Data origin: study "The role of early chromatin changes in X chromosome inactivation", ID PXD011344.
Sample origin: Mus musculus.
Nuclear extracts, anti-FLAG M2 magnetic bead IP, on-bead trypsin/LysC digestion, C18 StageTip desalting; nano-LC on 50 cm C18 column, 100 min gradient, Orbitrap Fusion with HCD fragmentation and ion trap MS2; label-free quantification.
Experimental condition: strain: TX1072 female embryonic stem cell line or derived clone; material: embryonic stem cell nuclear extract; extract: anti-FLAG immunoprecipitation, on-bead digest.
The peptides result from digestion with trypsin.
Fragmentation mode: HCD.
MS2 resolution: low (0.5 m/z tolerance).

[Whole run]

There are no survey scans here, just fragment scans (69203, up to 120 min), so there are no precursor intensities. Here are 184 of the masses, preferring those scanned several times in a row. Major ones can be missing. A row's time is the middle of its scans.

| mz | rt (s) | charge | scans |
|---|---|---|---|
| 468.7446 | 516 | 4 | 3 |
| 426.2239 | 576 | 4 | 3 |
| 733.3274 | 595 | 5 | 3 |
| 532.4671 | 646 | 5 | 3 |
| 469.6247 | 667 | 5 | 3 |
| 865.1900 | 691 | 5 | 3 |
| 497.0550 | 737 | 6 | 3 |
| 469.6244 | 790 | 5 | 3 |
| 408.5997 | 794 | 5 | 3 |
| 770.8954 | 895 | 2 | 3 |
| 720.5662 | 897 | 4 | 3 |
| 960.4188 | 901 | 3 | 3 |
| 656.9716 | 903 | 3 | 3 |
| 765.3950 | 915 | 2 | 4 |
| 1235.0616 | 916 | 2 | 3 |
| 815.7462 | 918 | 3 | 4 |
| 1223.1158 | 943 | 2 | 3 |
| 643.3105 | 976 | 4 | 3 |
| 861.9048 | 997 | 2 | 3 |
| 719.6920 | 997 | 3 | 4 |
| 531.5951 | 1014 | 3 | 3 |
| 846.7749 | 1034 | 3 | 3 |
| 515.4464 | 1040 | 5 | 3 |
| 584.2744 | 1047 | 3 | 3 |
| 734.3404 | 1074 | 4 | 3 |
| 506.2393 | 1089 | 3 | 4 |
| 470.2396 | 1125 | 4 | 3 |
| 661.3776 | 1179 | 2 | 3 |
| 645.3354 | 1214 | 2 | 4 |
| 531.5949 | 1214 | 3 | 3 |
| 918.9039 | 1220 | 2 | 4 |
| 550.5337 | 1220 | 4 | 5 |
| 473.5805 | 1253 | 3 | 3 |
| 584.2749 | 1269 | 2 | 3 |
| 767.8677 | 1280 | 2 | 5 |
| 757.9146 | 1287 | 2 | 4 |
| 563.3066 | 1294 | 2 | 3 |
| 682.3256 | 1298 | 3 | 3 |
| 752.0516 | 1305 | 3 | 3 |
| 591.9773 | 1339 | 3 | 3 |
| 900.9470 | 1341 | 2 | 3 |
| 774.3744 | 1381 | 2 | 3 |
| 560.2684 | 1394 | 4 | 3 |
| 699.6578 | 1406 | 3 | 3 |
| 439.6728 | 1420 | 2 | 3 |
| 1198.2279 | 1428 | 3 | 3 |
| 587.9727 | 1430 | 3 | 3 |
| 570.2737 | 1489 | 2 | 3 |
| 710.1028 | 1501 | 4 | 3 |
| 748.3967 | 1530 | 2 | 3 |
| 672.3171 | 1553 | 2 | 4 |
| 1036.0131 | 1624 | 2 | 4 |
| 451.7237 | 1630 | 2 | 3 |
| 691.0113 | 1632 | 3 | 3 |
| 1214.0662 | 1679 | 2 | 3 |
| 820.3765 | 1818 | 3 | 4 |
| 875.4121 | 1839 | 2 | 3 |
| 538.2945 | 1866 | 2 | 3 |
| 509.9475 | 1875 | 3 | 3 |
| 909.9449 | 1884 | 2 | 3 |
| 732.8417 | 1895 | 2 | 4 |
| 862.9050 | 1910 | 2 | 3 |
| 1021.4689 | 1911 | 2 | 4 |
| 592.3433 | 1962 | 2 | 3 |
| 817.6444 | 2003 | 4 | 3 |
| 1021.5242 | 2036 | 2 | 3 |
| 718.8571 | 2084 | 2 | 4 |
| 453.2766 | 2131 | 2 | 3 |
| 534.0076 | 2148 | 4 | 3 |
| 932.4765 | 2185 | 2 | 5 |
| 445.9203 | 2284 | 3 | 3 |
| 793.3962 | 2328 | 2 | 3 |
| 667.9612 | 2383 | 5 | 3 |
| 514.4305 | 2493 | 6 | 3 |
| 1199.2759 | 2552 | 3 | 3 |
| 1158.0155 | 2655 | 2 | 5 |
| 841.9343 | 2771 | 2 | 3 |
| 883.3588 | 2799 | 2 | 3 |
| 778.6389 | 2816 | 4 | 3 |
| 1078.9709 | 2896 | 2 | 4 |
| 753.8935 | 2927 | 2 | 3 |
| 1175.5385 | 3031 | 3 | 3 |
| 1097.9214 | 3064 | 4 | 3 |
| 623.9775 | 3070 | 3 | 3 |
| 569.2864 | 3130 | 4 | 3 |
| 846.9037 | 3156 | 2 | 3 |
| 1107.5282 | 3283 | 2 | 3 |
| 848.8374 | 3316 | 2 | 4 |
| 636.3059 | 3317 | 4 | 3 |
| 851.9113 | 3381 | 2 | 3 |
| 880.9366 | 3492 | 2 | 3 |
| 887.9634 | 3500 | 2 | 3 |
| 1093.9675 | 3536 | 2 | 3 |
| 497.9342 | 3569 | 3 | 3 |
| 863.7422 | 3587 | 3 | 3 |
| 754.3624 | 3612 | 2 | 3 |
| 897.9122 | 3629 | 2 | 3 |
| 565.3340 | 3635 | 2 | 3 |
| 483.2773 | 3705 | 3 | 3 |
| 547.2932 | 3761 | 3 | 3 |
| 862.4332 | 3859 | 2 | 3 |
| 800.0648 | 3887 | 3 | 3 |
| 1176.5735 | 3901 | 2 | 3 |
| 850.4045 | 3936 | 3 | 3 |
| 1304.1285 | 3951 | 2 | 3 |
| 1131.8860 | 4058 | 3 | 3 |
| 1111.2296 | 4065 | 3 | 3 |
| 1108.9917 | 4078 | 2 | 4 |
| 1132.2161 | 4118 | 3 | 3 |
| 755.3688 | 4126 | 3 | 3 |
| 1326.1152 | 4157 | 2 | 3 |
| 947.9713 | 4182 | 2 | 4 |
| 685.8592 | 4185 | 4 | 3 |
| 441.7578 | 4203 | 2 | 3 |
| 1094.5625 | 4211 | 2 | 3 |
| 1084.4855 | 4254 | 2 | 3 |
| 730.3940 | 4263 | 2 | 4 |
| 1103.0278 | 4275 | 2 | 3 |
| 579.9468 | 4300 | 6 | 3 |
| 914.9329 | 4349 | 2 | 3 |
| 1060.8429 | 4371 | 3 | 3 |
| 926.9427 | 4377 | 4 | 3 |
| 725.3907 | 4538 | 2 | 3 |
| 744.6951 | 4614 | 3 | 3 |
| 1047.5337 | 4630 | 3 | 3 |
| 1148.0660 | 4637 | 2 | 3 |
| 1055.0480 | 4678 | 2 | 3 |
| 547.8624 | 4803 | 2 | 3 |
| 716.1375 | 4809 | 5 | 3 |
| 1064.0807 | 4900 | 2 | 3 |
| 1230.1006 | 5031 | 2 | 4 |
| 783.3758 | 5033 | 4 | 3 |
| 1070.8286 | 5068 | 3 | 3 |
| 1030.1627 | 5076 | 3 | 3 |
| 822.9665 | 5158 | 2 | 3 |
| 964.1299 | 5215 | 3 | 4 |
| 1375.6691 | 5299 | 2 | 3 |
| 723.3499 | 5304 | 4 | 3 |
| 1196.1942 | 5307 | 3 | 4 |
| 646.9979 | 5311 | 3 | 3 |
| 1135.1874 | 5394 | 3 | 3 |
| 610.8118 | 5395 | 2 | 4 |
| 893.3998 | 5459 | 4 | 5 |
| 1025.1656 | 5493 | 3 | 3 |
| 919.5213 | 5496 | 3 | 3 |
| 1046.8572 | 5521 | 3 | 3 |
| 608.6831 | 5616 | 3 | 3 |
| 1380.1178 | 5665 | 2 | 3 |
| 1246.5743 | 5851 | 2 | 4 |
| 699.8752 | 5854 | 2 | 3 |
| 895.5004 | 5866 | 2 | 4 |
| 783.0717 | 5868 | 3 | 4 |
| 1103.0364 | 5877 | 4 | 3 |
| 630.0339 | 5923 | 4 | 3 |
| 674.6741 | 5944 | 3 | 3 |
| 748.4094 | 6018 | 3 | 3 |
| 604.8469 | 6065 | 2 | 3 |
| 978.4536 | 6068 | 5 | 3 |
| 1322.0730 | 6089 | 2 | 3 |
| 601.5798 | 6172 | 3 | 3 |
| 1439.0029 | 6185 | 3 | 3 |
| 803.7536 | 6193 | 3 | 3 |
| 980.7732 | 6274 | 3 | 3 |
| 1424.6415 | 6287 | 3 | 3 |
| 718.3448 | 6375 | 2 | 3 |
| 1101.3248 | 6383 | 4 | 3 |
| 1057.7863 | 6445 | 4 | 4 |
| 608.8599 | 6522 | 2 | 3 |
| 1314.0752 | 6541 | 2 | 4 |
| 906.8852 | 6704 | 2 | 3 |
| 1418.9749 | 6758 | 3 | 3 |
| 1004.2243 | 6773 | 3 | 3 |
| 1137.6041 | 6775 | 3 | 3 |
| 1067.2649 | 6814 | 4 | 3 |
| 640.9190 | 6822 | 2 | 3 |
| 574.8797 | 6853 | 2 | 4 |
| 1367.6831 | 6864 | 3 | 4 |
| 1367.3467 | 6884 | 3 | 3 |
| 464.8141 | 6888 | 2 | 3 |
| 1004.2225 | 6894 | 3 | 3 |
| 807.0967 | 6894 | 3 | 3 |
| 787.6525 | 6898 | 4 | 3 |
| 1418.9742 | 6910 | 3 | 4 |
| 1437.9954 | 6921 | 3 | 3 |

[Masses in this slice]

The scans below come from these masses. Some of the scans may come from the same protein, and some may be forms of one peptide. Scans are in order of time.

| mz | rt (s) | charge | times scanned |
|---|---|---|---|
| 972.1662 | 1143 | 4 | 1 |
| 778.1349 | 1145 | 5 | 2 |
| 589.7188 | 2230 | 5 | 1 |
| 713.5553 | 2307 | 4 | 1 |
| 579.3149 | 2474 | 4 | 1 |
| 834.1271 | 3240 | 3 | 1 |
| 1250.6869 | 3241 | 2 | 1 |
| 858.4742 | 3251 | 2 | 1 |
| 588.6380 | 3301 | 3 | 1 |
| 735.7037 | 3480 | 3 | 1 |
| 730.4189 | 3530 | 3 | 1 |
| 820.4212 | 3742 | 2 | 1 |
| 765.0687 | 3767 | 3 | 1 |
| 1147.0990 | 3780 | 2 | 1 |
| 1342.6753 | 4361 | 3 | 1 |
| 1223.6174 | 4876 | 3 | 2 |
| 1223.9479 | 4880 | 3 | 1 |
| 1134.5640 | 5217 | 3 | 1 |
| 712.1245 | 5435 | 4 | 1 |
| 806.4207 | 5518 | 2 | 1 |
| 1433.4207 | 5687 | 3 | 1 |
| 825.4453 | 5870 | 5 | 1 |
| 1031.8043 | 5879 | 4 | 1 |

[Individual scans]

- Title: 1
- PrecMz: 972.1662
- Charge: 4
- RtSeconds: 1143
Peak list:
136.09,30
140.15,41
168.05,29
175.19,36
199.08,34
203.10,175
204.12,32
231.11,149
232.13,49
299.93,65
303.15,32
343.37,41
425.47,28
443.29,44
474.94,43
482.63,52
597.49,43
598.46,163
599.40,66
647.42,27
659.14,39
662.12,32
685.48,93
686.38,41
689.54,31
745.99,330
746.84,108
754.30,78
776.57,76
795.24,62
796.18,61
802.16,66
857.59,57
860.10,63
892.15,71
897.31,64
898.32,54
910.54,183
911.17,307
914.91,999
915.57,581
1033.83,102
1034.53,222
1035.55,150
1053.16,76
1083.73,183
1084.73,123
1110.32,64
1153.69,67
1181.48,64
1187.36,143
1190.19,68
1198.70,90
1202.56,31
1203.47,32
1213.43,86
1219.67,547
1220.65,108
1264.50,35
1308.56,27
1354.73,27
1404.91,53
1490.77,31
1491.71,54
Candidates:
  TEPTEDSGSHHSSEGNEGTEVEVPAEDDDYSPPTKR (confidence 99%)
Protein: a variant or close relative of General transcription factor II-I (Gtf2i, Q9ESZ8)
Peaks accounted for: 136.09 -> imm(Y), 175.19 -> y1, 203.10 -> a2 or y3++, 231.11 -> b2, 303.15 -> y2, 343.37 -> y6++, 597.49 -> y10++, 598.46 -> y5, 599.40 -> y5 M+1, 685.48 -> y6, 686.38 -> y6 M+1, 745.99 -> y13++, 860.10 -> y15++, 911.17 -> b18-H2O++, 1053.16 -> y19++, 1198.70 -> b23++, 1213.43 -> y34-H2O+++, 1219.67 -> y34+++, 1354.73 -> y25++, 1404.91 -> b27++, 1490.77 -> y13, 1491.71 -> y27++

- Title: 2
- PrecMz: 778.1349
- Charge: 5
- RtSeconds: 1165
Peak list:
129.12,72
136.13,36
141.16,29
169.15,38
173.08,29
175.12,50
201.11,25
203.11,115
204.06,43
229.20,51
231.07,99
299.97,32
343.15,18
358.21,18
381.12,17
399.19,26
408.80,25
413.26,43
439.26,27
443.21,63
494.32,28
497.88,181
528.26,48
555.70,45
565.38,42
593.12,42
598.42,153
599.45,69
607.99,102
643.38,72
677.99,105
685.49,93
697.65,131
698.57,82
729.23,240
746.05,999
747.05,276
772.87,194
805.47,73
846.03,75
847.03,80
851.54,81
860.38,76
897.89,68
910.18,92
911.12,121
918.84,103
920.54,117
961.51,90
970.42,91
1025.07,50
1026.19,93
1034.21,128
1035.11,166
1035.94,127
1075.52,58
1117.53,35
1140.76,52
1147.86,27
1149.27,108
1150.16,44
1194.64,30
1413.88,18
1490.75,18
Candidates:
  TEPTEDSGSHHSSEGNEGTEVEVPAEDDDYSPPTKR with an M+1 precursor (confidence 80%)
  other (confidence 20%)
Protein: a variant or close relative of General transcription factor II-I (Gtf2i, Q9ESZ8), if the peptide is right
Peaks accounted for: 136.13 -> imm(Y), 175.12 -> y1, 203.11 -> a2, 231.07 -> b2, 598.42 -> y5, 599.45 -> y5 M+1, 685.49 -> y6, 697.65 -> y12++, 746.05 -> y13++, 911.12 -> b18-H2O++, 961.51 -> b19-H2O++, 970.42 -> b19++, 1026.19 -> b20-H2O++, 1035.11 -> b20++, 1075.52 -> b21-H2O++, 1117.53 -> y20++, 1149.27 -> b22++, 1490.75 -> y13

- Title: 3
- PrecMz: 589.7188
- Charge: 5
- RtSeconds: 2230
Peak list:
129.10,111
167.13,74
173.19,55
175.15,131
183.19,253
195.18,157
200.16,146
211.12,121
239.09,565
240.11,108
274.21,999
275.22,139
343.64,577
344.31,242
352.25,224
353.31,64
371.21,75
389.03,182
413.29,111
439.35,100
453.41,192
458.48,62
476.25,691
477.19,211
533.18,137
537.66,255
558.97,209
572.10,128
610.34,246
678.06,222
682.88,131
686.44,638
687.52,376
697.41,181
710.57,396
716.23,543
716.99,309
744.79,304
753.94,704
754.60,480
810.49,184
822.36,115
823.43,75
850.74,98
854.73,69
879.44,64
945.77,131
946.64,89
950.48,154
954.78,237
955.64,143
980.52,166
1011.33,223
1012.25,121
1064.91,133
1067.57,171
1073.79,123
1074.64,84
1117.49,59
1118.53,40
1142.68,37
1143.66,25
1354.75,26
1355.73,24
Candidates:
  THLSLSHEPDKKGVPRDFTLPISDVR (confidence 99%)
Protein: Monofunctional C1-tetrahydrofolate synthase, mitochondrial (Mthfd1l, Q3V3R1)
Peaks accounted for: 175.15 -> y1, 195.18 -> y3++, 211.12 -> a2, 239.09 -> b2, 274.21 -> y2, 343.64 -> y6++, 352.25 -> b3, 353.31 -> b3 M+1, 371.21 -> y3-H2O, 389.03 -> b7++ or y3, 439.35 -> b4, 453.41 -> b8++, 476.25 -> y4, 477.19 -> y4 M+1, 610.34 -> y16+++, 686.44 -> y6, 687.52 -> y6 M+1, 716.23 -> b13++ or b19+++, 753.94 -> b20+++, 850.74 -> y15++, 1073.79 -> b19++, 1117.49 -> b10, 1118.53 -> b10 M+1

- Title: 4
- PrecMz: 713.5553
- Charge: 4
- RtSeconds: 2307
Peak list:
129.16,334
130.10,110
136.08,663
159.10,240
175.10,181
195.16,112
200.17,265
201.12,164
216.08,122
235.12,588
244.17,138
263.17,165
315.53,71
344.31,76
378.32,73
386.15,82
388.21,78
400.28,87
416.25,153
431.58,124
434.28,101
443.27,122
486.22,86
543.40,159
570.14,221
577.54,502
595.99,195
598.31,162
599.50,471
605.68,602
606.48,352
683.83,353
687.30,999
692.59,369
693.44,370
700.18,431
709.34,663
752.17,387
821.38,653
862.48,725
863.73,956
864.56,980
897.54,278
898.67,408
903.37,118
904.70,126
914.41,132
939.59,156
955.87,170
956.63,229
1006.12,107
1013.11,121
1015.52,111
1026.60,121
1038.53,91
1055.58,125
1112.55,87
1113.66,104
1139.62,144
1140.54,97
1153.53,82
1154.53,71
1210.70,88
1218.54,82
Candidates:
  YVDEYRNDYMGYEPGHPYGEPGSR (confidence 99%)
Protein: Dual specificity protein kinase CLK1 (Clk1, P22518)
Peaks accounted for: 136.08 -> imm(Y), 175.10 -> y1, 235.12 -> a2, 244.17 -> y2-H2O, 263.17 -> b2, 378.32 -> b3, 416.25 -> y4, 577.54 -> y11++, 709.34 -> precursor-H2O++++, 752.17 -> y14++, 862.48 -> y8, 863.73 -> y22+++, 898.67 -> b14++ or y16++, 956.63 -> y17++, 1038.53 -> y10-H2O or b8-NH3, 1055.58 -> b8, 1153.53 -> y11, 1154.53 -> y11 M+1, 1218.54 -> b9 or b20++

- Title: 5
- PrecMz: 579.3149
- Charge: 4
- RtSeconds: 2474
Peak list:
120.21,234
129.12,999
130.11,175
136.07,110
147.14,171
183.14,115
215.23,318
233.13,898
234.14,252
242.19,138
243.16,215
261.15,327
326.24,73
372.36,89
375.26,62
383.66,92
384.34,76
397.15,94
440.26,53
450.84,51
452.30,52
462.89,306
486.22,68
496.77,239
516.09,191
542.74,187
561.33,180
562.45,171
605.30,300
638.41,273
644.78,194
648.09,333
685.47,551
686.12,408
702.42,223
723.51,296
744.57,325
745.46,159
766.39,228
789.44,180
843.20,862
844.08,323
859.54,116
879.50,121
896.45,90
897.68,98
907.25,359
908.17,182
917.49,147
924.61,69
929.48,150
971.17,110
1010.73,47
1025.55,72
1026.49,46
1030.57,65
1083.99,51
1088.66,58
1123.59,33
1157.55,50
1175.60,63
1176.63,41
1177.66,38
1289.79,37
Candidates:
  FIIKKPEMFETAIKESTSSK (confidence 99%)
Protein: General transcription factor II-I (Gtf2i, Q9ESZ8)
Peaks accounted for: 120.21 -> imm(F), 129.12 -> y1-H2O, 147.14 -> y1, 233.13 -> a2, 243.16 -> b2-H2O, 261.15 -> b2, 383.66 -> y7++, 440.26 -> y8++, 605.30 -> y16+++, 638.41 -> y6, 648.09 -> y17+++, 685.47 -> y18+++, 723.51 -> b19+++ or y19+++, 766.39 -> y7, 843.20 -> y15++, 879.50 -> y8, 907.25 -> y16++, 971.17 -> y17++, 1083.99 -> y19++

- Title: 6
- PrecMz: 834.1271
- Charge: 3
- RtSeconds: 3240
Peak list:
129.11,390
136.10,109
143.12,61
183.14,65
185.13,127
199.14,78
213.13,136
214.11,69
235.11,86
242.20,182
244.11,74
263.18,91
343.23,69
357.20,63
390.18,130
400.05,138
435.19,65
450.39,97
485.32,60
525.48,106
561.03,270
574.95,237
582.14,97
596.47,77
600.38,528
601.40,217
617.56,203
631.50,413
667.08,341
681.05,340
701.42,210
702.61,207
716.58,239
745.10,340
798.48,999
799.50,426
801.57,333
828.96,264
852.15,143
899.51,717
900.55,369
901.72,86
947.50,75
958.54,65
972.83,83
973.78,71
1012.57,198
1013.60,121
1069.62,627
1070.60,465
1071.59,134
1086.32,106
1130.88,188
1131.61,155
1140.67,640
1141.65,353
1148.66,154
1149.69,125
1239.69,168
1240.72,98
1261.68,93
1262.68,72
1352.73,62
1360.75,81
Candidates:
  LKDQTDGKYVLVAGITPTPLGEGK (confidence 99%)
Protein: Monofunctional C1-tetrahydrofolate synthase, mitochondrial (Mthfd1l, Q3V3R1)
Peaks accounted for: 129.11 -> y1-H2O, 136.10 -> imm(Y), 242.20 -> b2, 357.20 -> b3, 390.18 -> y4, 400.05 -> y8++, 450.39 -> y9++, 525.48 -> b9++, 574.95 -> b10++, 600.38 -> y6, 601.40 -> y6 M+1, 631.50 -> b11++, 681.05 -> b12++, 701.42 -> y7 or b6, 716.58 -> b13++, 745.10 -> b14++, 798.48 -> y8, 799.50 -> y8 M+1, 801.57 -> b15++, 852.15 -> b16++, 899.51 -> y9, 1012.57 -> y10, 1013.60 -> y10 M+1, 1069.62 -> y11, 1070.60 -> y11 M+1, 1131.61 -> b10-NH3, 1140.67 -> y12, 1141.65 -> y12 M+1, 1148.66 -> b10, 1149.69 -> b10 M+1, 1239.69 -> y13, 1240.72 -> y13 M+1, 1261.68 -> b11, 1262.68 -> b11 M+1, 1352.73 -> y14, 1360.75 -> b12

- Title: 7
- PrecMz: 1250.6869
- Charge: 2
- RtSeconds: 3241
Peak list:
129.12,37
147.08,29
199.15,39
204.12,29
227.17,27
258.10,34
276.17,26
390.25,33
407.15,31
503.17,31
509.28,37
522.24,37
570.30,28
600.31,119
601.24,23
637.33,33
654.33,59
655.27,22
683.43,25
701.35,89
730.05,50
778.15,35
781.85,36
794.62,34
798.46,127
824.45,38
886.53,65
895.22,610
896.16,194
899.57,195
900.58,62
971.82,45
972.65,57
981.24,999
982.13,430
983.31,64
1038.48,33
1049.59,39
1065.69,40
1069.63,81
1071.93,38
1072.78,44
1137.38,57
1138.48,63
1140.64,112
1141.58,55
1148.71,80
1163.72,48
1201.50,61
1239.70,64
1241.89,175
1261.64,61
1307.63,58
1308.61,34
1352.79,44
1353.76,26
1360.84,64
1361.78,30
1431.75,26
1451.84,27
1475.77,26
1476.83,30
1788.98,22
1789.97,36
The same neutral mass as scan 6, at another charge and at about the same time. Shared peaks include scan 6's y4, y6, y8, y9, y11, y12, y13 and y14.
Candidates:
  LKDQTDGKYVLVAGITPTPLGEGK (confidence 99%)
Protein: Monofunctional C1-tetrahydrofolate synthase, mitochondrial (Mthfd1l, Q3V3R1)
Peaks accounted for: 129.12 -> y1-H2O, 147.08 -> y1, 204.12 -> y2, 390.25 -> y4, 503.17 -> y5, 600.31 -> y6, 601.24 -> y6 M+1, 701.35 -> b6 or y7, 798.46 -> y8, 886.53 -> b8, 899.57 -> y9, 1049.59 -> b9, 1069.63 -> y11, 1072.78 -> y21++, 1140.64 -> y12, 1141.58 -> y12 M+1, 1148.71 -> b10, 1239.70 -> y13, 1241.89 -> precursor-H2O++, 1261.64 -> b11, 1352.79 -> y14, 1353.76 -> y14 M+1, 1360.84 -> b12, 1361.78 -> b12 M+1, 1431.75 -> b13, 1451.84 -> y15

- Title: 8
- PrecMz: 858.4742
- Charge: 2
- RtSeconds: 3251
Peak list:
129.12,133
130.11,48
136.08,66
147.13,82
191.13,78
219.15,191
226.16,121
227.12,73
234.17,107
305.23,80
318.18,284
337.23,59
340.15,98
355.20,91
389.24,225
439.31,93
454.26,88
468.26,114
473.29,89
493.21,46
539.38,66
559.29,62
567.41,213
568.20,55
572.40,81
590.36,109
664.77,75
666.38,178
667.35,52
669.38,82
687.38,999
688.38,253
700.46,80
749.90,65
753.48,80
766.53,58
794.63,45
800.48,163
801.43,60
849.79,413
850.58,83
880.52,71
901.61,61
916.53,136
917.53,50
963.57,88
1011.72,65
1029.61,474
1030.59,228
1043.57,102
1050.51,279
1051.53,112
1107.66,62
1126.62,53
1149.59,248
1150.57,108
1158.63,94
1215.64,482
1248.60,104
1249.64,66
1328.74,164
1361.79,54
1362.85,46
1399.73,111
Candidates:
  KPELVVSYLPPGMASK (confidence 99%)
Protein: General transcription factor II-I (Gtf2i, Q9ESZ8)
Peaks accounted for: 129.12 -> y1-H2O, 136.08 -> imm(Y), 147.13 -> y1, 226.16 -> b2, 234.17 -> y2, 305.23 -> y3, 337.23 -> b3-H2O, 355.20 -> b3, 468.26 -> b4, 473.29 -> y9-H2O++, 493.21 -> y5, 539.38 -> a5, 567.41 -> b5, 590.36 -> y6, 666.38 -> b6, 667.35 -> b6 M+1, 669.38 -> y7-H2O, 687.38 -> y7, 688.38 -> y7 M+1, 753.48 -> b7, 794.63 -> y15++, 800.48 -> y8, 801.43 -> y8 M+1, 849.79 -> precursor-H2O++, 916.53 -> b8, 917.53 -> b8 M+1, 963.57 -> y9, 1011.72 -> b9-H2O, 1029.61 -> b9, 1030.59 -> b9 M+1, 1050.51 -> y10, 1051.53 -> y10 M+1, 1126.62 -> b10, 1149.59 -> y11, 1150.57 -> y11 M+1, 1248.60 -> y12, 1249.64 -> y12 M+1, 1361.79 -> y13, 1362.85 -> y13 M+1

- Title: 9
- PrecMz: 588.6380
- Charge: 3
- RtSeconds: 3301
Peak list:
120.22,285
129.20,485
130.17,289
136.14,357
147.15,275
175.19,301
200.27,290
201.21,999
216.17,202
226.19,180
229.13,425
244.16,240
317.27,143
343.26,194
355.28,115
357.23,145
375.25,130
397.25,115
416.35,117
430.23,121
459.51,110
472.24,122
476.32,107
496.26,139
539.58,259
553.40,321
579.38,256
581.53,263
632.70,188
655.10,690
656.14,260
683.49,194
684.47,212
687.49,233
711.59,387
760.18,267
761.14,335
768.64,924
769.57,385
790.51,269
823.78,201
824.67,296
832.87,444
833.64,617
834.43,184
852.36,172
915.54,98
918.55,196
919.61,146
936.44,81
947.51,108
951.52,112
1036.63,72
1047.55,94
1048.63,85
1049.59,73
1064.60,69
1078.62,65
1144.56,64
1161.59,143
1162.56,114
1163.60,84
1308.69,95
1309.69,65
Candidates:
  VENLFNEKCGEALGLK (confidence 99%)
Protein: General transcription factor II-I (Gtf2i, Q9ESZ8)
Peaks accounted for: 120.22 -> imm(F), 129.20 -> y1-H2O, 147.15 -> y1, 201.21 -> a2, 229.13 -> b2, 317.27 -> y3, 343.26 -> b3, 430.23 -> y4, 539.58 -> b9++, 581.53 -> y11++, 632.70 -> b11++, 655.10 -> y12++, 687.49 -> y7, 711.59 -> y13++, 768.64 -> y14++, 790.51 -> y8, 832.87 -> y15++, 918.55 -> y9, 919.61 -> y9 M+1, 1047.55 -> y10, 1144.56 -> y11-NH3, 1161.59 -> y11, 1162.56 -> y11 M+1, 1308.69 -> y12, 1309.69 -> y12 M+1

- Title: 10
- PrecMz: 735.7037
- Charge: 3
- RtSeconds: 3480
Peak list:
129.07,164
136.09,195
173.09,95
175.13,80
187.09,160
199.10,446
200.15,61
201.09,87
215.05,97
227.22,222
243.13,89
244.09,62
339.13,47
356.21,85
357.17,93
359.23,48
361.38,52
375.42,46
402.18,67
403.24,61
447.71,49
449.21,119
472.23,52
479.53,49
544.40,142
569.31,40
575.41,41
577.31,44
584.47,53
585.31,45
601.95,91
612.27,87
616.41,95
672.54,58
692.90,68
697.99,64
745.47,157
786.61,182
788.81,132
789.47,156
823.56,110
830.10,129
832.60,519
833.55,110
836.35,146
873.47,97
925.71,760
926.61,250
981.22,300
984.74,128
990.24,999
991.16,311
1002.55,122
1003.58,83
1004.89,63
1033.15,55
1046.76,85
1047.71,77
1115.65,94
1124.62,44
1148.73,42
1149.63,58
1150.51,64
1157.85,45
Candidates:
  LLEGESSSSLDEAIRTDLNR (confidence 99%)
Protein: Growth hormone-regulated TBC protein 1 (Grtp1, Q9D3N8)
Peaks accounted for: 175.13 -> y1, 199.10 -> a2, 227.22 -> b2, 356.21 -> b3, 402.18 -> y3, 544.40 -> y9++, 601.95 -> y10++, 692.90 -> y12-H2O++, 745.47 -> y13++, 788.81 -> y14++, 823.56 -> y15-H2O++, 832.60 -> y15++, 925.71 -> y17++, 981.22 -> y18-H2O++, 990.24 -> y18++, 1046.76 -> y19++

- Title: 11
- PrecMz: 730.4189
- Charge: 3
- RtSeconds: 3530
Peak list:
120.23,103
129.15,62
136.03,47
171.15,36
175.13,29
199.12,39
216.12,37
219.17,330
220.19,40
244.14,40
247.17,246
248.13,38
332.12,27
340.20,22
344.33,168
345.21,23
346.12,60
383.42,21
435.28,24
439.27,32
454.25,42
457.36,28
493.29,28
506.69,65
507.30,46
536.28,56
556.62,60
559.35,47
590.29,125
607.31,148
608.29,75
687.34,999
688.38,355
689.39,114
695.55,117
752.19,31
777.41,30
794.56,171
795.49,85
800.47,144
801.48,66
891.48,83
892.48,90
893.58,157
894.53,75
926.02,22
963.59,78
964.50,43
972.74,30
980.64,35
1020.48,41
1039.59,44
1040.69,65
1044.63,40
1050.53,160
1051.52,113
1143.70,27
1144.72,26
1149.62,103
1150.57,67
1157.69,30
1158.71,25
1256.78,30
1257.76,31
Compared with scan 8, the neutral mass is about 473.30 Da heavier. Shared peaks include scan 8's y5, y6, y7, y8, y10, y11 and y15++. Shifted by that mass: that scan's b5 to 1040.69 (b9 here).
Candidates:
  FVVKKPELVVSYLPPGMASK (confidence 99%)
Protein: General transcription factor II-I (Gtf2i, Q9ESZ8)
Peaks accounted for: 120.23 -> imm(F), 129.15 -> y1-H2O, 136.03 -> imm(Y), 216.12 -> y2-H2O, 219.17 -> a2, 247.17 -> b2, 344.33 -> y7++, 346.12 -> b3, 457.36 -> b4-NH3, 493.29 -> y5, 590.29 -> y6, 687.34 -> y7, 688.38 -> y7 M+1, 695.55 -> b12++, 752.19 -> b13++, 794.56 -> y15++, 800.47 -> y8, 801.48 -> y8 M+1, 1040.69 -> b9, 1050.53 -> y10, 1051.52 -> y10 M+1, 1149.62 -> y11, 1150.57 -> y11 M+1

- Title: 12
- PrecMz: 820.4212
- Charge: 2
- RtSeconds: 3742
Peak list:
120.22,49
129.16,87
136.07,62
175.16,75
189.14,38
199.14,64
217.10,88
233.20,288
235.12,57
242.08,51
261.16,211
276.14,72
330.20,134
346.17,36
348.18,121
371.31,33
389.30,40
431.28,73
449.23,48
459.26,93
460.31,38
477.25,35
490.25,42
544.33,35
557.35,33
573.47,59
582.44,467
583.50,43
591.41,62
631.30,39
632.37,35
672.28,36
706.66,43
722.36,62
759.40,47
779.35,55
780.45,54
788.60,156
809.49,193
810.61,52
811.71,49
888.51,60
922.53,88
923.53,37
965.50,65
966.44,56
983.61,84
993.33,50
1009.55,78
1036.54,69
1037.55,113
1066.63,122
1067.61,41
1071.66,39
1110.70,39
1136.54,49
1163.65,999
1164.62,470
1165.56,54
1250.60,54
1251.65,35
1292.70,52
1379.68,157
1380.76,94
Candidates:
  IFSEPGSLSMTTITR (confidence 99%)
Protein: Growth hormone-regulated TBC protein 1 (Grtp1, Q9D3N8)
Peaks accounted for: 120.22 -> imm(F), 175.16 -> y1, 233.20 -> a2, 261.16 -> b2, 276.14 -> y2, 330.20 -> b3-H2O, 348.18 -> b3, 371.31 -> y3-H2O, 389.30 -> y3, 449.23 -> a4, 459.26 -> b4-H2O, 460.31 -> b4-H2O M+1, 477.25 -> b4, 490.25 -> y4, 582.44 -> y11++, 591.41 -> y5, 631.30 -> b6, 722.36 -> y6, 809.49 -> y7, 810.61 -> y7 M+1, 922.53 -> y8, 923.53 -> y8 M+1, 1009.55 -> y9, 1066.63 -> y10, 1067.61 -> y10 M+1, 1163.65 -> y11, 1164.62 -> y11 M+1, 1251.65 -> b12, 1292.70 -> y12, 1379.68 -> y13, 1380.76 -> y13 M+1

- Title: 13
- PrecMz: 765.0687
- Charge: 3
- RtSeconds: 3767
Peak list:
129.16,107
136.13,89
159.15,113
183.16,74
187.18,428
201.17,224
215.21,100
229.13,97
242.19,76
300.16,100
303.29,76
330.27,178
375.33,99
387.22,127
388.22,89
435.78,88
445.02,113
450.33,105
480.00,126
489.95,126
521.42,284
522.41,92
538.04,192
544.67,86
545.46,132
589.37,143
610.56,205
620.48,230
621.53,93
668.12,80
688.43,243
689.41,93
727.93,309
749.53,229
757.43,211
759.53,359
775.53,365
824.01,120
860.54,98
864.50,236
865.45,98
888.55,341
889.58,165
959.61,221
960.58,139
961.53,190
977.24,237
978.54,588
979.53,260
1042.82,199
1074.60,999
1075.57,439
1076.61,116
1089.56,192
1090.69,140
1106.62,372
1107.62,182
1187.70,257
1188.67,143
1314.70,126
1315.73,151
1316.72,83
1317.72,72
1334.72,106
Candidates:
  GRVFEVSLADLQNDEVAFRK (confidence 99%)
Protein: Small ribosomal subunit protein eS1 (Rps3a, P97351)
Peaks accounted for: 129.16 -> y1-H2O, 303.29 -> y2, 375.33 -> y6++, 445.02 -> b8++, 450.33 -> y3, 489.95 -> y8++, 521.42 -> y4, 522.41 -> y4 M+1, 538.04 -> b10++, 589.37 -> b5, 610.56 -> y10++, 620.48 -> y5, 621.53 -> y5 M+1, 668.12 -> y11++, 688.43 -> b6, 689.41 -> b6 M+1, 749.53 -> y6, 757.43 -> b7-H2O, 775.53 -> b7, 860.54 -> a8, 864.50 -> y7, 865.45 -> y7 M+1, 888.55 -> b8, 889.58 -> b8 M+1, 959.61 -> b9, 961.53 -> y8-NH3, 978.54 -> y8, 979.53 -> y8 M+1, 1074.60 -> b10, 1075.57 -> b10 M+1, 1089.56 -> y9-NH3, 1090.69 -> y9-NH3 M+1, 1106.62 -> y9, 1107.62 -> y9 M+1, 1187.70 -> b11, 1188.67 -> b11 M+1, 1315.73 -> b12, 1316.72 -> b12 M+1, 1334.72 -> y11

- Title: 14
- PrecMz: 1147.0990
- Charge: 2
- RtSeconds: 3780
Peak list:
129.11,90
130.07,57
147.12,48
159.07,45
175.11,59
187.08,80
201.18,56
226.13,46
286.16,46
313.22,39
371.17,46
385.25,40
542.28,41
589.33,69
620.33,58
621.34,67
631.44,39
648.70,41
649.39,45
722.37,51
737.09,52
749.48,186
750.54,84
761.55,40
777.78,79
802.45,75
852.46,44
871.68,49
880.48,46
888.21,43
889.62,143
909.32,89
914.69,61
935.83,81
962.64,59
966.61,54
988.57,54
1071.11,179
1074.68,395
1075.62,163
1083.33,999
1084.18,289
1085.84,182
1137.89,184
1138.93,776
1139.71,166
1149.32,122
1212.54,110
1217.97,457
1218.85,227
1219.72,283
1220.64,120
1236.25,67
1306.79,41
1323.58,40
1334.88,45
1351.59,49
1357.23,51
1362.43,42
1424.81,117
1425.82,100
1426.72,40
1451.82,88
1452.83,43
Same neutral mass as scan 13, at another charge and at about the same time. The peaks in common include scan 13's b5, b10, y5, y6 and y11.
Candidates:
  GRVFEVSLADLQNDEVAFRK (confidence 90%)
Protein: Small ribosomal subunit protein eS1 (Rps3a, P97351)
Peaks accounted for: 129.11 -> y1-H2O, 147.12 -> y1, 286.16 -> y2-NH3, 313.22 -> b3, 589.33 -> b5, 620.33 -> y5, 749.48 -> y6, 750.54 -> y6 M+1, 871.68 -> b8-NH3, 1074.68 -> b10, 1075.62 -> b10 M+1, 1137.89 -> precursor-H2O++, 1219.72 -> y10, 1220.64 -> y10 M+1, 1334.88 -> y11

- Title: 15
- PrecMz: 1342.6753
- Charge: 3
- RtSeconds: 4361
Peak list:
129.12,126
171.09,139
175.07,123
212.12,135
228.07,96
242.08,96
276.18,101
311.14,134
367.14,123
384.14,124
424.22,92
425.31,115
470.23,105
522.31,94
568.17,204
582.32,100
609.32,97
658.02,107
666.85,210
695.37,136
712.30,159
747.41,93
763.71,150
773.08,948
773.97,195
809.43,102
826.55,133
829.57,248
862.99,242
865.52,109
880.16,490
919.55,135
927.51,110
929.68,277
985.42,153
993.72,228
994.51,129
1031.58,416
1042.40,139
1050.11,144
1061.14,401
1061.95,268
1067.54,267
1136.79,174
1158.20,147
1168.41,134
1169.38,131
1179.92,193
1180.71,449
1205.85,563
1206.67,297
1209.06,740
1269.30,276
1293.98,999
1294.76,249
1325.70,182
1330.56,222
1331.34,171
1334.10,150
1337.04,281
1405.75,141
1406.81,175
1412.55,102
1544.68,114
Candidates:
  INSSPNVNTTASGVEDLN(deam)IIQVTIPDDDNERLSKVEK (confidence 40%)
  INSSPNVNTTASGVEDLNIIQ(deam)VTIPDDDNERLSKVEK (confidence 20%)
  INSSPNVNTTASGVEDLNIIQVTIPDDDNERLSKVEK with an M+1 precursor (confidence 5%)
  INSSPNVN(deam)TTASGVEDLNIIQVTIPDDDNERLSKVEK (confidence 5%)
  other (confidence 30%)
Protein: General transcription factor II-I (Gtf2i, Q9ESZ8), if the peptide is right
Fragments explained for the leading candidate: 129.12 -> y1-H2O, 228.07 -> b2, 276.18 -> y2, 384.14 -> b4-H2O, 609.32 -> y10++, 666.85 -> y11++, 695.37 -> b7-NH3, 712.30 -> b7, 773.08 -> y13++, 809.43 -> b8-NH3, 826.55 -> b8, 829.57 -> y14++, 880.16 -> y15++, 927.51 -> b9, 929.68 -> y16++, 993.72 -> y17++, 1050.11 -> y18++, 1209.06 -> y33+++, 1269.30 -> y22-H2O++, 1293.98 -> b36+++, 1325.70 -> b14-NH3, 1337.04 -> precursor-H2O+++, 1544.68 -> y13

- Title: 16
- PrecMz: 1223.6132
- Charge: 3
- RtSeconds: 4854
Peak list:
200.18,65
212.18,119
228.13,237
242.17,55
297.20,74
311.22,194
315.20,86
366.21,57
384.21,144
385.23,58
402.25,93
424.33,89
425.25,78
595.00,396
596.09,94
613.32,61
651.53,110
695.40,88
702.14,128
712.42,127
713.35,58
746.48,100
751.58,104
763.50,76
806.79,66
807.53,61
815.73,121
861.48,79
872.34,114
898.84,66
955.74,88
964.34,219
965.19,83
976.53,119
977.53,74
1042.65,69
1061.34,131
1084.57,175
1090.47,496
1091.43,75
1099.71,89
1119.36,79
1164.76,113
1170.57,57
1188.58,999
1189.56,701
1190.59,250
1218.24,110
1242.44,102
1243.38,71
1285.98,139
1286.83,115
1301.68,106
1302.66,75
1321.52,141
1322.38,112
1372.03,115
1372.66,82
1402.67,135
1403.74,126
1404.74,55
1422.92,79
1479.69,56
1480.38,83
Candidates:
  INSSPNVNTTASGVEDLNIIQVTIPDDDNERLSK (confidence 99%)
Protein: General transcription factor II-I (Gtf2i, Q9ESZ8)
Peaks accounted for: 200.18 -> a2, 228.13 -> b2, 297.20 -> b3-H2O, 315.20 -> b3, 384.21 -> b4-H2O, 402.25 -> b4, 595.00 -> y10++, 613.32 -> b6, 651.53 -> y11++ or y17-H2O+++, 695.40 -> b7-NH3 or y18+++, 702.14 -> y12++, 712.42 -> b7, 713.35 -> b7 M+1, 746.48 -> y6, 751.58 -> y13++, 815.73 -> y14++, 861.48 -> y7, 964.34 -> b19++, 976.53 -> y8, 977.53 -> y8 M+1, 1084.57 -> b21++, 1099.71 -> y19++ or b11, 1170.57 -> y10-H2O, 1188.58 -> y10, 1189.56 -> y10 M+1, 1242.44 -> y22++, 1285.98 -> y23++, 1301.68 -> y11, 1302.66 -> y11 M+1, 1321.52 -> y24++, 1372.03 -> y25++, 1402.67 -> y12, 1403.74 -> y12 M+1

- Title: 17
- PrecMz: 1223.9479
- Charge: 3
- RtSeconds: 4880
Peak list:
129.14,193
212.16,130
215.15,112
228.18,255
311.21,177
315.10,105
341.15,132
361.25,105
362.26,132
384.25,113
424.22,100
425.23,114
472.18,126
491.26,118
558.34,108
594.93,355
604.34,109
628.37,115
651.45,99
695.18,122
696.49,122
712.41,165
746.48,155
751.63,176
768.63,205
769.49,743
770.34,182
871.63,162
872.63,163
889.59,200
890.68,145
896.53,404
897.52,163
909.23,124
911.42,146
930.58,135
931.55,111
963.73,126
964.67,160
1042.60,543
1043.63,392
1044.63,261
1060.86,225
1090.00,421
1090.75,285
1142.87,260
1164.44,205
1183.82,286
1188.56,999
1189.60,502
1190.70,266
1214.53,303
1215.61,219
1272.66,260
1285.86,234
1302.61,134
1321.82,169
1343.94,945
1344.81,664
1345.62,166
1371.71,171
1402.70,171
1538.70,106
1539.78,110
Candidates:
  INSSPNVNTTASGVEDLNIIQVTIPDDDNERLSK with an M+1 precursor (confidence 65%)
  INSSPNVNTTASGVEDLNIIQ(deam)VTIPDDDNERLSK (confidence 15%)
  INSSPNVNTTASGVEDLN(deam)IIQVTIPDDDNERLSK (confidence 5%)
Protein: General transcription factor II-I (Gtf2i, Q9ESZ8)
Fragments explained for the leading candidate: 129.14 -> y1-H2O, 228.18 -> b2, 315.10 -> b3, 384.25 -> b4-H2O, 594.93 -> y10++, 651.45 -> y11++ or y17-H2O+++, 695.18 -> y18+++ or b7-NH3, 712.41 -> b7, 746.48 -> y6, 751.63 -> y13++, 1090.00 -> y30+++, 1090.75 -> y19-H2O++, 1164.44 -> y20++, 1188.56 -> y10, 1189.60 -> y10 M+1, 1285.86 -> y23++, 1371.71 -> y25++, 1402.70 -> y12

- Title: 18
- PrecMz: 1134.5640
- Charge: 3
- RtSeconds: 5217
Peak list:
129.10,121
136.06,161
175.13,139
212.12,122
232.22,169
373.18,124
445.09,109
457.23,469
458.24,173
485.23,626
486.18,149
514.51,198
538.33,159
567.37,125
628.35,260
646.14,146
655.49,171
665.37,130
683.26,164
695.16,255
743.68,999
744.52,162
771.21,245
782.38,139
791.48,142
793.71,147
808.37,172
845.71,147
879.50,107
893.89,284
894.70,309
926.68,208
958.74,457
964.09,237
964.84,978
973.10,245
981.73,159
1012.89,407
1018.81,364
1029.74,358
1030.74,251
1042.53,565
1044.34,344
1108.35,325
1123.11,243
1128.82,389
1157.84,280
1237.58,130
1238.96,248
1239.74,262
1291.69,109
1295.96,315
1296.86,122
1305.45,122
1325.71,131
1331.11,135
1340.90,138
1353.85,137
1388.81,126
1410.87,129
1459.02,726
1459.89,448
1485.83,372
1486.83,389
Candidates:
  FEAHPNDLYVEGLPENIPFRSPSWYGIPR with an M+1 precursor (confidence 50%)
  FEAHPNDLYVEGLPEN(deam)IPFRSPSWYGIPR (confidence 20%)
  other (confidence 30%)
Protein: General transcription factor II-I (Gtf2i, Q9ESZ8), if the peptide is right
Fragments explained for the leading candidate: 136.06 -> imm(Y), 175.13 -> y1, 485.23 -> b4, 486.18 -> b4 M+1, 683.26 -> y11++, 743.68 -> b13++, 791.48 -> y6, 845.71 -> y14++, 958.74 -> y16++, 973.10 -> y25+++, 1018.81 -> b18++ or y26+++, 1042.53 -> y27+++, 1108.35 -> y19++, 1157.84 -> y20++, 1238.96 -> y21++, 1295.96 -> y22++, 1305.45 -> b23++, 1459.02 -> y25++, 1485.83 -> b13, 1486.83 -> b13 M+1

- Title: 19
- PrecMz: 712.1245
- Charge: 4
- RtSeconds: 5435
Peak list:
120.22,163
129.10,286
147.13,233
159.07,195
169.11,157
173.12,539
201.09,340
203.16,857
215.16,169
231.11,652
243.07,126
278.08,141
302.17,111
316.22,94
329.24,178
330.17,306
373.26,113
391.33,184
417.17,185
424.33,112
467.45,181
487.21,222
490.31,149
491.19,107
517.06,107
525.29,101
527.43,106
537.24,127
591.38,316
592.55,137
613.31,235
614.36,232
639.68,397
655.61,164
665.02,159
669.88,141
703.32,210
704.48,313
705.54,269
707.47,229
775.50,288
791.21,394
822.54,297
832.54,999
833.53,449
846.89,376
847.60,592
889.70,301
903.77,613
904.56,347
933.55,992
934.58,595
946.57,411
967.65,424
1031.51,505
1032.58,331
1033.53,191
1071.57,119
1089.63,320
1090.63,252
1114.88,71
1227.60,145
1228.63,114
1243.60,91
Candidates:
  MVVASDKDGQPVTAEDLGVTGALTVLMK (confidence 99%)
Protein: Monofunctional C1-tetrahydrofolate synthase, mitochondrial (Mthfd1l, Q3V3R1)
Peaks accounted for: 129.10 -> y1-H2O, 147.13 -> y1, 203.16 -> a2, 231.11 -> b2, 278.08 -> y2, 302.17 -> a3, 330.17 -> b3, 373.26 -> y3-H2O or a4, 391.33 -> y3, 467.45 -> y9++, 490.31 -> y4, 517.06 -> y10++, 591.38 -> y5, 592.55 -> y5 M+1, 665.02 -> b13++, 704.48 -> y6, 775.50 -> y7, 822.54 -> b16++, 832.54 -> y8, 833.53 -> y8 M+1, 933.55 -> y9, 934.58 -> y9 M+1, 1031.51 -> b10, 1071.57 -> b22++, 1089.63 -> y11, 1090.63 -> y11 M+1, 1227.60 -> b12, 1228.63 -> b12 M+1

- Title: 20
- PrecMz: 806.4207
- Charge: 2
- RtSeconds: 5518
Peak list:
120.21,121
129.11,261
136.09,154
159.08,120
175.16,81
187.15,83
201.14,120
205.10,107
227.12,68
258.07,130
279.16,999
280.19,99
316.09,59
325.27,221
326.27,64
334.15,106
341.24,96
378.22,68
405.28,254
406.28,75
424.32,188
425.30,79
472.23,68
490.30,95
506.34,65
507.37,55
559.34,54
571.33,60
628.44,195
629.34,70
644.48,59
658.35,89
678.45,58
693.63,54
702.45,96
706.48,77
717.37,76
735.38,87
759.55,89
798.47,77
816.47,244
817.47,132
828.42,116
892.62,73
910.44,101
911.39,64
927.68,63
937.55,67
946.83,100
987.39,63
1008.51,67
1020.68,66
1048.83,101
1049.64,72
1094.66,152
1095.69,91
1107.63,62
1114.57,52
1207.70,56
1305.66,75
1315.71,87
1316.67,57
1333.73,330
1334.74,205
Candidates:
  FGEAIGMGFPVKVPY (confidence 90%)
Protein: General transcription factor II-I (Gtf2i, Q9ESZ8)
Peaks accounted for: 136.09 -> imm(Y), 187.15 -> b2-H2O, 205.10 -> b2, 279.16 -> y2, 316.09 -> b3-H2O, 334.15 -> b3, 378.22 -> y3, 405.28 -> b4, 406.28 -> b4 M+1, 490.30 -> a5, 506.34 -> y4, 678.45 -> a7, 702.45 -> y6, 706.48 -> b7, 735.38 -> a8, 910.44 -> b9, 911.39 -> b9 M+1, 1020.68 -> y9-NH3, 1094.66 -> y10, 1095.69 -> y10 M+1, 1207.70 -> y11, 1305.66 -> a13, 1315.71 -> b13-H2O, 1333.73 -> b13, 1334.74 -> b13 M+1

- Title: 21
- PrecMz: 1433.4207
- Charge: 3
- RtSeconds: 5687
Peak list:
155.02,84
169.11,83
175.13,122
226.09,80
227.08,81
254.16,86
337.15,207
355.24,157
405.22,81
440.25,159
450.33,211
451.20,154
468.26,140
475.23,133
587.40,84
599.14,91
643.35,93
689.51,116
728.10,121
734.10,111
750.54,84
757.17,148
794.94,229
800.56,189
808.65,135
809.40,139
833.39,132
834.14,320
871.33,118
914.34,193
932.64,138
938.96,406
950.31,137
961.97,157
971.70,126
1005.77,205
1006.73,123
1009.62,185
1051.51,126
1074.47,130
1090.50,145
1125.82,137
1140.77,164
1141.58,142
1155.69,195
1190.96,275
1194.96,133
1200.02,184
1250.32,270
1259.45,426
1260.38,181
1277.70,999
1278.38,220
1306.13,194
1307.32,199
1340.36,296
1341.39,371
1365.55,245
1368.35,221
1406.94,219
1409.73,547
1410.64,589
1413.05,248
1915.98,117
Candidates:
  GPVTIPYPLFQSHVEDLYVEGLPEGIPFRRPSTYGIPR with an M+1 precursor (confidence 85%)
  other (confidence 15%)
Protein: General transcription factor II-I (Gtf2i, Q9ESZ8)
Peaks accounted for: 155.02 -> b2, 175.13 -> y1, 226.09 -> a3, 254.16 -> b3, 337.15 -> b4-H2O, 355.24 -> b4, 440.25 -> a5, 450.33 -> b5-H2O, 468.26 -> b5, 587.40 -> y5-H2O, 833.39 -> b15++, 1190.96 -> y31+++, 1250.32 -> y22-H2O++, 1259.45 -> y22++, 1277.70 -> y33+++, 1341.39 -> b24++, 1409.73 -> a13, 1915.98 -> y33++

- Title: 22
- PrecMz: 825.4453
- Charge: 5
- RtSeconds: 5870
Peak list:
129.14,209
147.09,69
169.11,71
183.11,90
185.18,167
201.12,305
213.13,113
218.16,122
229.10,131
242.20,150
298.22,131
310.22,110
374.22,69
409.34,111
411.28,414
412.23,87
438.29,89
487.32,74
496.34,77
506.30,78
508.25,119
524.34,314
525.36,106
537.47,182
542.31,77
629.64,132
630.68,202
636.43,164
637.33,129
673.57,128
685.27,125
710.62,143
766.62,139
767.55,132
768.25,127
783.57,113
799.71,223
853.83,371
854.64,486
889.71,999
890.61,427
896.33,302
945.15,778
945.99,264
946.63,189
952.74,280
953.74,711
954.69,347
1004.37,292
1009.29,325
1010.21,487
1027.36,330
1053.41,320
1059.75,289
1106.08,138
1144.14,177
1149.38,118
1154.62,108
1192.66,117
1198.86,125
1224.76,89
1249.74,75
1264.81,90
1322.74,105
Candidates:
  EVLSLLQEKNPAFKPVLVVIQAGDDNLMKDMNQNLAK (confidence 98%)
Protein: Monofunctional C1-tetrahydrofolate synthase, mitochondrial (Mthfd1l, Q3V3R1)
Peaks accounted for: 129.14 -> y1-H2O, 147.09 -> y1, 201.12 -> a2, 218.16 -> y2, 229.10 -> b2, 411.28 -> b4-H2O, 412.23 -> b4-H2O M+1, 524.34 -> b5-H2O, 525.36 -> b5-H2O M+1, 542.31 -> b5, 710.62 -> y12++, 783.57 -> b7, 799.71 -> b14++, 853.83 -> y15++, 889.71 -> y16++, 953.74 -> y17++ or b17++, 1010.21 -> y18++, 1053.41 -> b19++, 1059.75 -> y19++, 1154.62 -> b10, 1192.66 -> y10, 1322.74 -> b12

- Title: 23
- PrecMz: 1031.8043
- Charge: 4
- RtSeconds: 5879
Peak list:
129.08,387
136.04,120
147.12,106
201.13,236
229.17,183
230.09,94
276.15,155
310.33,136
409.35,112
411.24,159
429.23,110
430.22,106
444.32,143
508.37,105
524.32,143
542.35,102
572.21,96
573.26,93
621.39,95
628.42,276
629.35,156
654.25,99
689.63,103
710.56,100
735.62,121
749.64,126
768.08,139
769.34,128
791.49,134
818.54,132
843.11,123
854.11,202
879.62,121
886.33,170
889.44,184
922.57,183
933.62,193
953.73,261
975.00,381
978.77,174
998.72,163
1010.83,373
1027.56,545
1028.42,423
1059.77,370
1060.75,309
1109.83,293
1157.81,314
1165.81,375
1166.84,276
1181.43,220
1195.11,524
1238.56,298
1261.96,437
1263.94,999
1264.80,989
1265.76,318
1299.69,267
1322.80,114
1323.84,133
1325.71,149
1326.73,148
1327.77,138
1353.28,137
Candidates:
  EVLSLLQEKNPAFKPVLVVIQAGDDNLMKDMNQNLAK with an M+1 precursor (confidence 80%)
  other (confidence 20%)
Protein: Monofunctional C1-tetrahydrofolate synthase, mitochondrial (Mthfd1l, Q3V3R1), if the peptide is right
Peaks accounted for: 129.08 -> y1-H2O, 147.12 -> y1, 201.13 -> a2 or y2-NH3, 229.17 -> b2, 411.24 -> b4-H2O, 429.23 -> b4, 524.32 -> b5-H2O, 542.35 -> b5, 710.56 -> y12++, 735.62 -> b13++, 768.08 -> y13++, 818.54 -> y7, 843.11 -> y23+++, 854.11 -> y15++, 889.44 -> y16++, 933.62 -> y8, 1059.77 -> y19++, 1109.83 -> b20++, 1165.81 -> y21++, 1195.11 -> y32+++, 1263.94 -> y23++, 1322.80 -> b12

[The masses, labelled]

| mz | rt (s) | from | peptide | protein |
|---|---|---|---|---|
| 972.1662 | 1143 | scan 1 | TEPTEDSGSHHSSEGNEGTEVEVPAEDDDYSPPTKR | a variant or close relative of Gtf2i |
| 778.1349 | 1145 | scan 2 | TEPTEDSGSHHSSEGNEGTEVEVPAEDDDYSPPTKR with an M+1 precursor (uncertain) | a variant or close relative of Gtf2i, if the peptide is right |
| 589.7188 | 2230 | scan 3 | THLSLSHEPDKKGVPRDFTLPISDVR | Mthfd1l |
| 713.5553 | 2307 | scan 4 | YVDEYRNDYMGYEPGHPYGEPGSR | Clk1 |
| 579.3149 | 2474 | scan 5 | FIIKKPEMFETAIKESTSSK | Gtf2i |
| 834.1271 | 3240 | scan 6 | LKDQTDGKYVLVAGITPTPLGEGK | Mthfd1l |
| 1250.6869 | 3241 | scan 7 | LKDQTDGKYVLVAGITPTPLGEGK | Mthfd1l |
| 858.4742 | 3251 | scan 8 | KPELVVSYLPPGMASK | Gtf2i |
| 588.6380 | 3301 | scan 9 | VENLFNEKCGEALGLK | Gtf2i |
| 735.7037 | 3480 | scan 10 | LLEGESSSSLDEAIRTDLNR | Grtp1 |
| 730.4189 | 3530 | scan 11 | FVVKKPELVVSYLPPGMASK | Gtf2i |
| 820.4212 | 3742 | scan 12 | IFSEPGSLSMTTITR | Grtp1 |
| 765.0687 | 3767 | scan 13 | GRVFEVSLADLQNDEVAFRK | Rps3a |
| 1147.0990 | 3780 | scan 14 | GRVFEVSLADLQNDEVAFRK | Rps3a |
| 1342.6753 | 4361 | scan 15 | INSSPNVNTTASGVEDLN(deam)IIQVTIPDDDNERLSKVEK (only a guess) | Gtf2i, if the peptide is right |
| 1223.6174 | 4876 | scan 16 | INSSPNVNTTASGVEDLNIIQVTIPDDDNERLSK | Gtf2i |
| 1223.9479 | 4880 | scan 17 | INSSPNVNTTASGVEDLNIIQVTIPDDDNERLSK with an M+1 precursor (modification uncertain) | Gtf2i |
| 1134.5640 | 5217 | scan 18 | FEAHPNDLYVEGLPENIPFRSPSWYGIPR with an M+1 precursor (uncertain) | Gtf2i, if the peptide is right |
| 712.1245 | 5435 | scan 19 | MVVASDKDGQPVTAEDLGVTGALTVLMK | Mthfd1l |
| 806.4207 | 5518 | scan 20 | FGEAIGMGFPVKVPY | Gtf2i |
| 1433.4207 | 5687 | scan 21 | GPVTIPYPLFQSHVEDLYVEGLPEGIPFRRPSTYGIPR with an M+1 precursor | Gtf2i |
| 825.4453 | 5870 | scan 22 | EVLSLLQEKNPAFKPVLVVIQAGDDNLMKDMNQNLAK | Mthfd1l |
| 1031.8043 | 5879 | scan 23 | EVLSLLQEKNPAFKPVLVVIQAGDDNLMKDMNQNLAK with an M+1 precursor (uncertain) | Mthfd1l, if the peptide is right |

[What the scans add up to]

- Scans 1, 5, 8, 9, 11, 16, 17, 20 and 21: 8 peptides of General transcription factor II-I (Gtf2i, Q9ESZ8) or of its close relatives. Scans 2, 15 and 18 may belong here too.
- Scans 3, 6, 7, 19 and 22: 4 peptides of Monofunctional C1-tetrahydrofolate synthase, mitochondrial (Mthfd1l, Q3V3R1). These scans cover residues 83-119, 405-428, 631-658 and 909-934 of its 977 residues. Scan 23 may belong here too.
- Scans 10 and 12: 2 peptides of Growth hormone-regulated TBC protein 1 (Grtp1, Q9D3N8). These scans cover residues 104-123 and 332-346 of its 359 residues.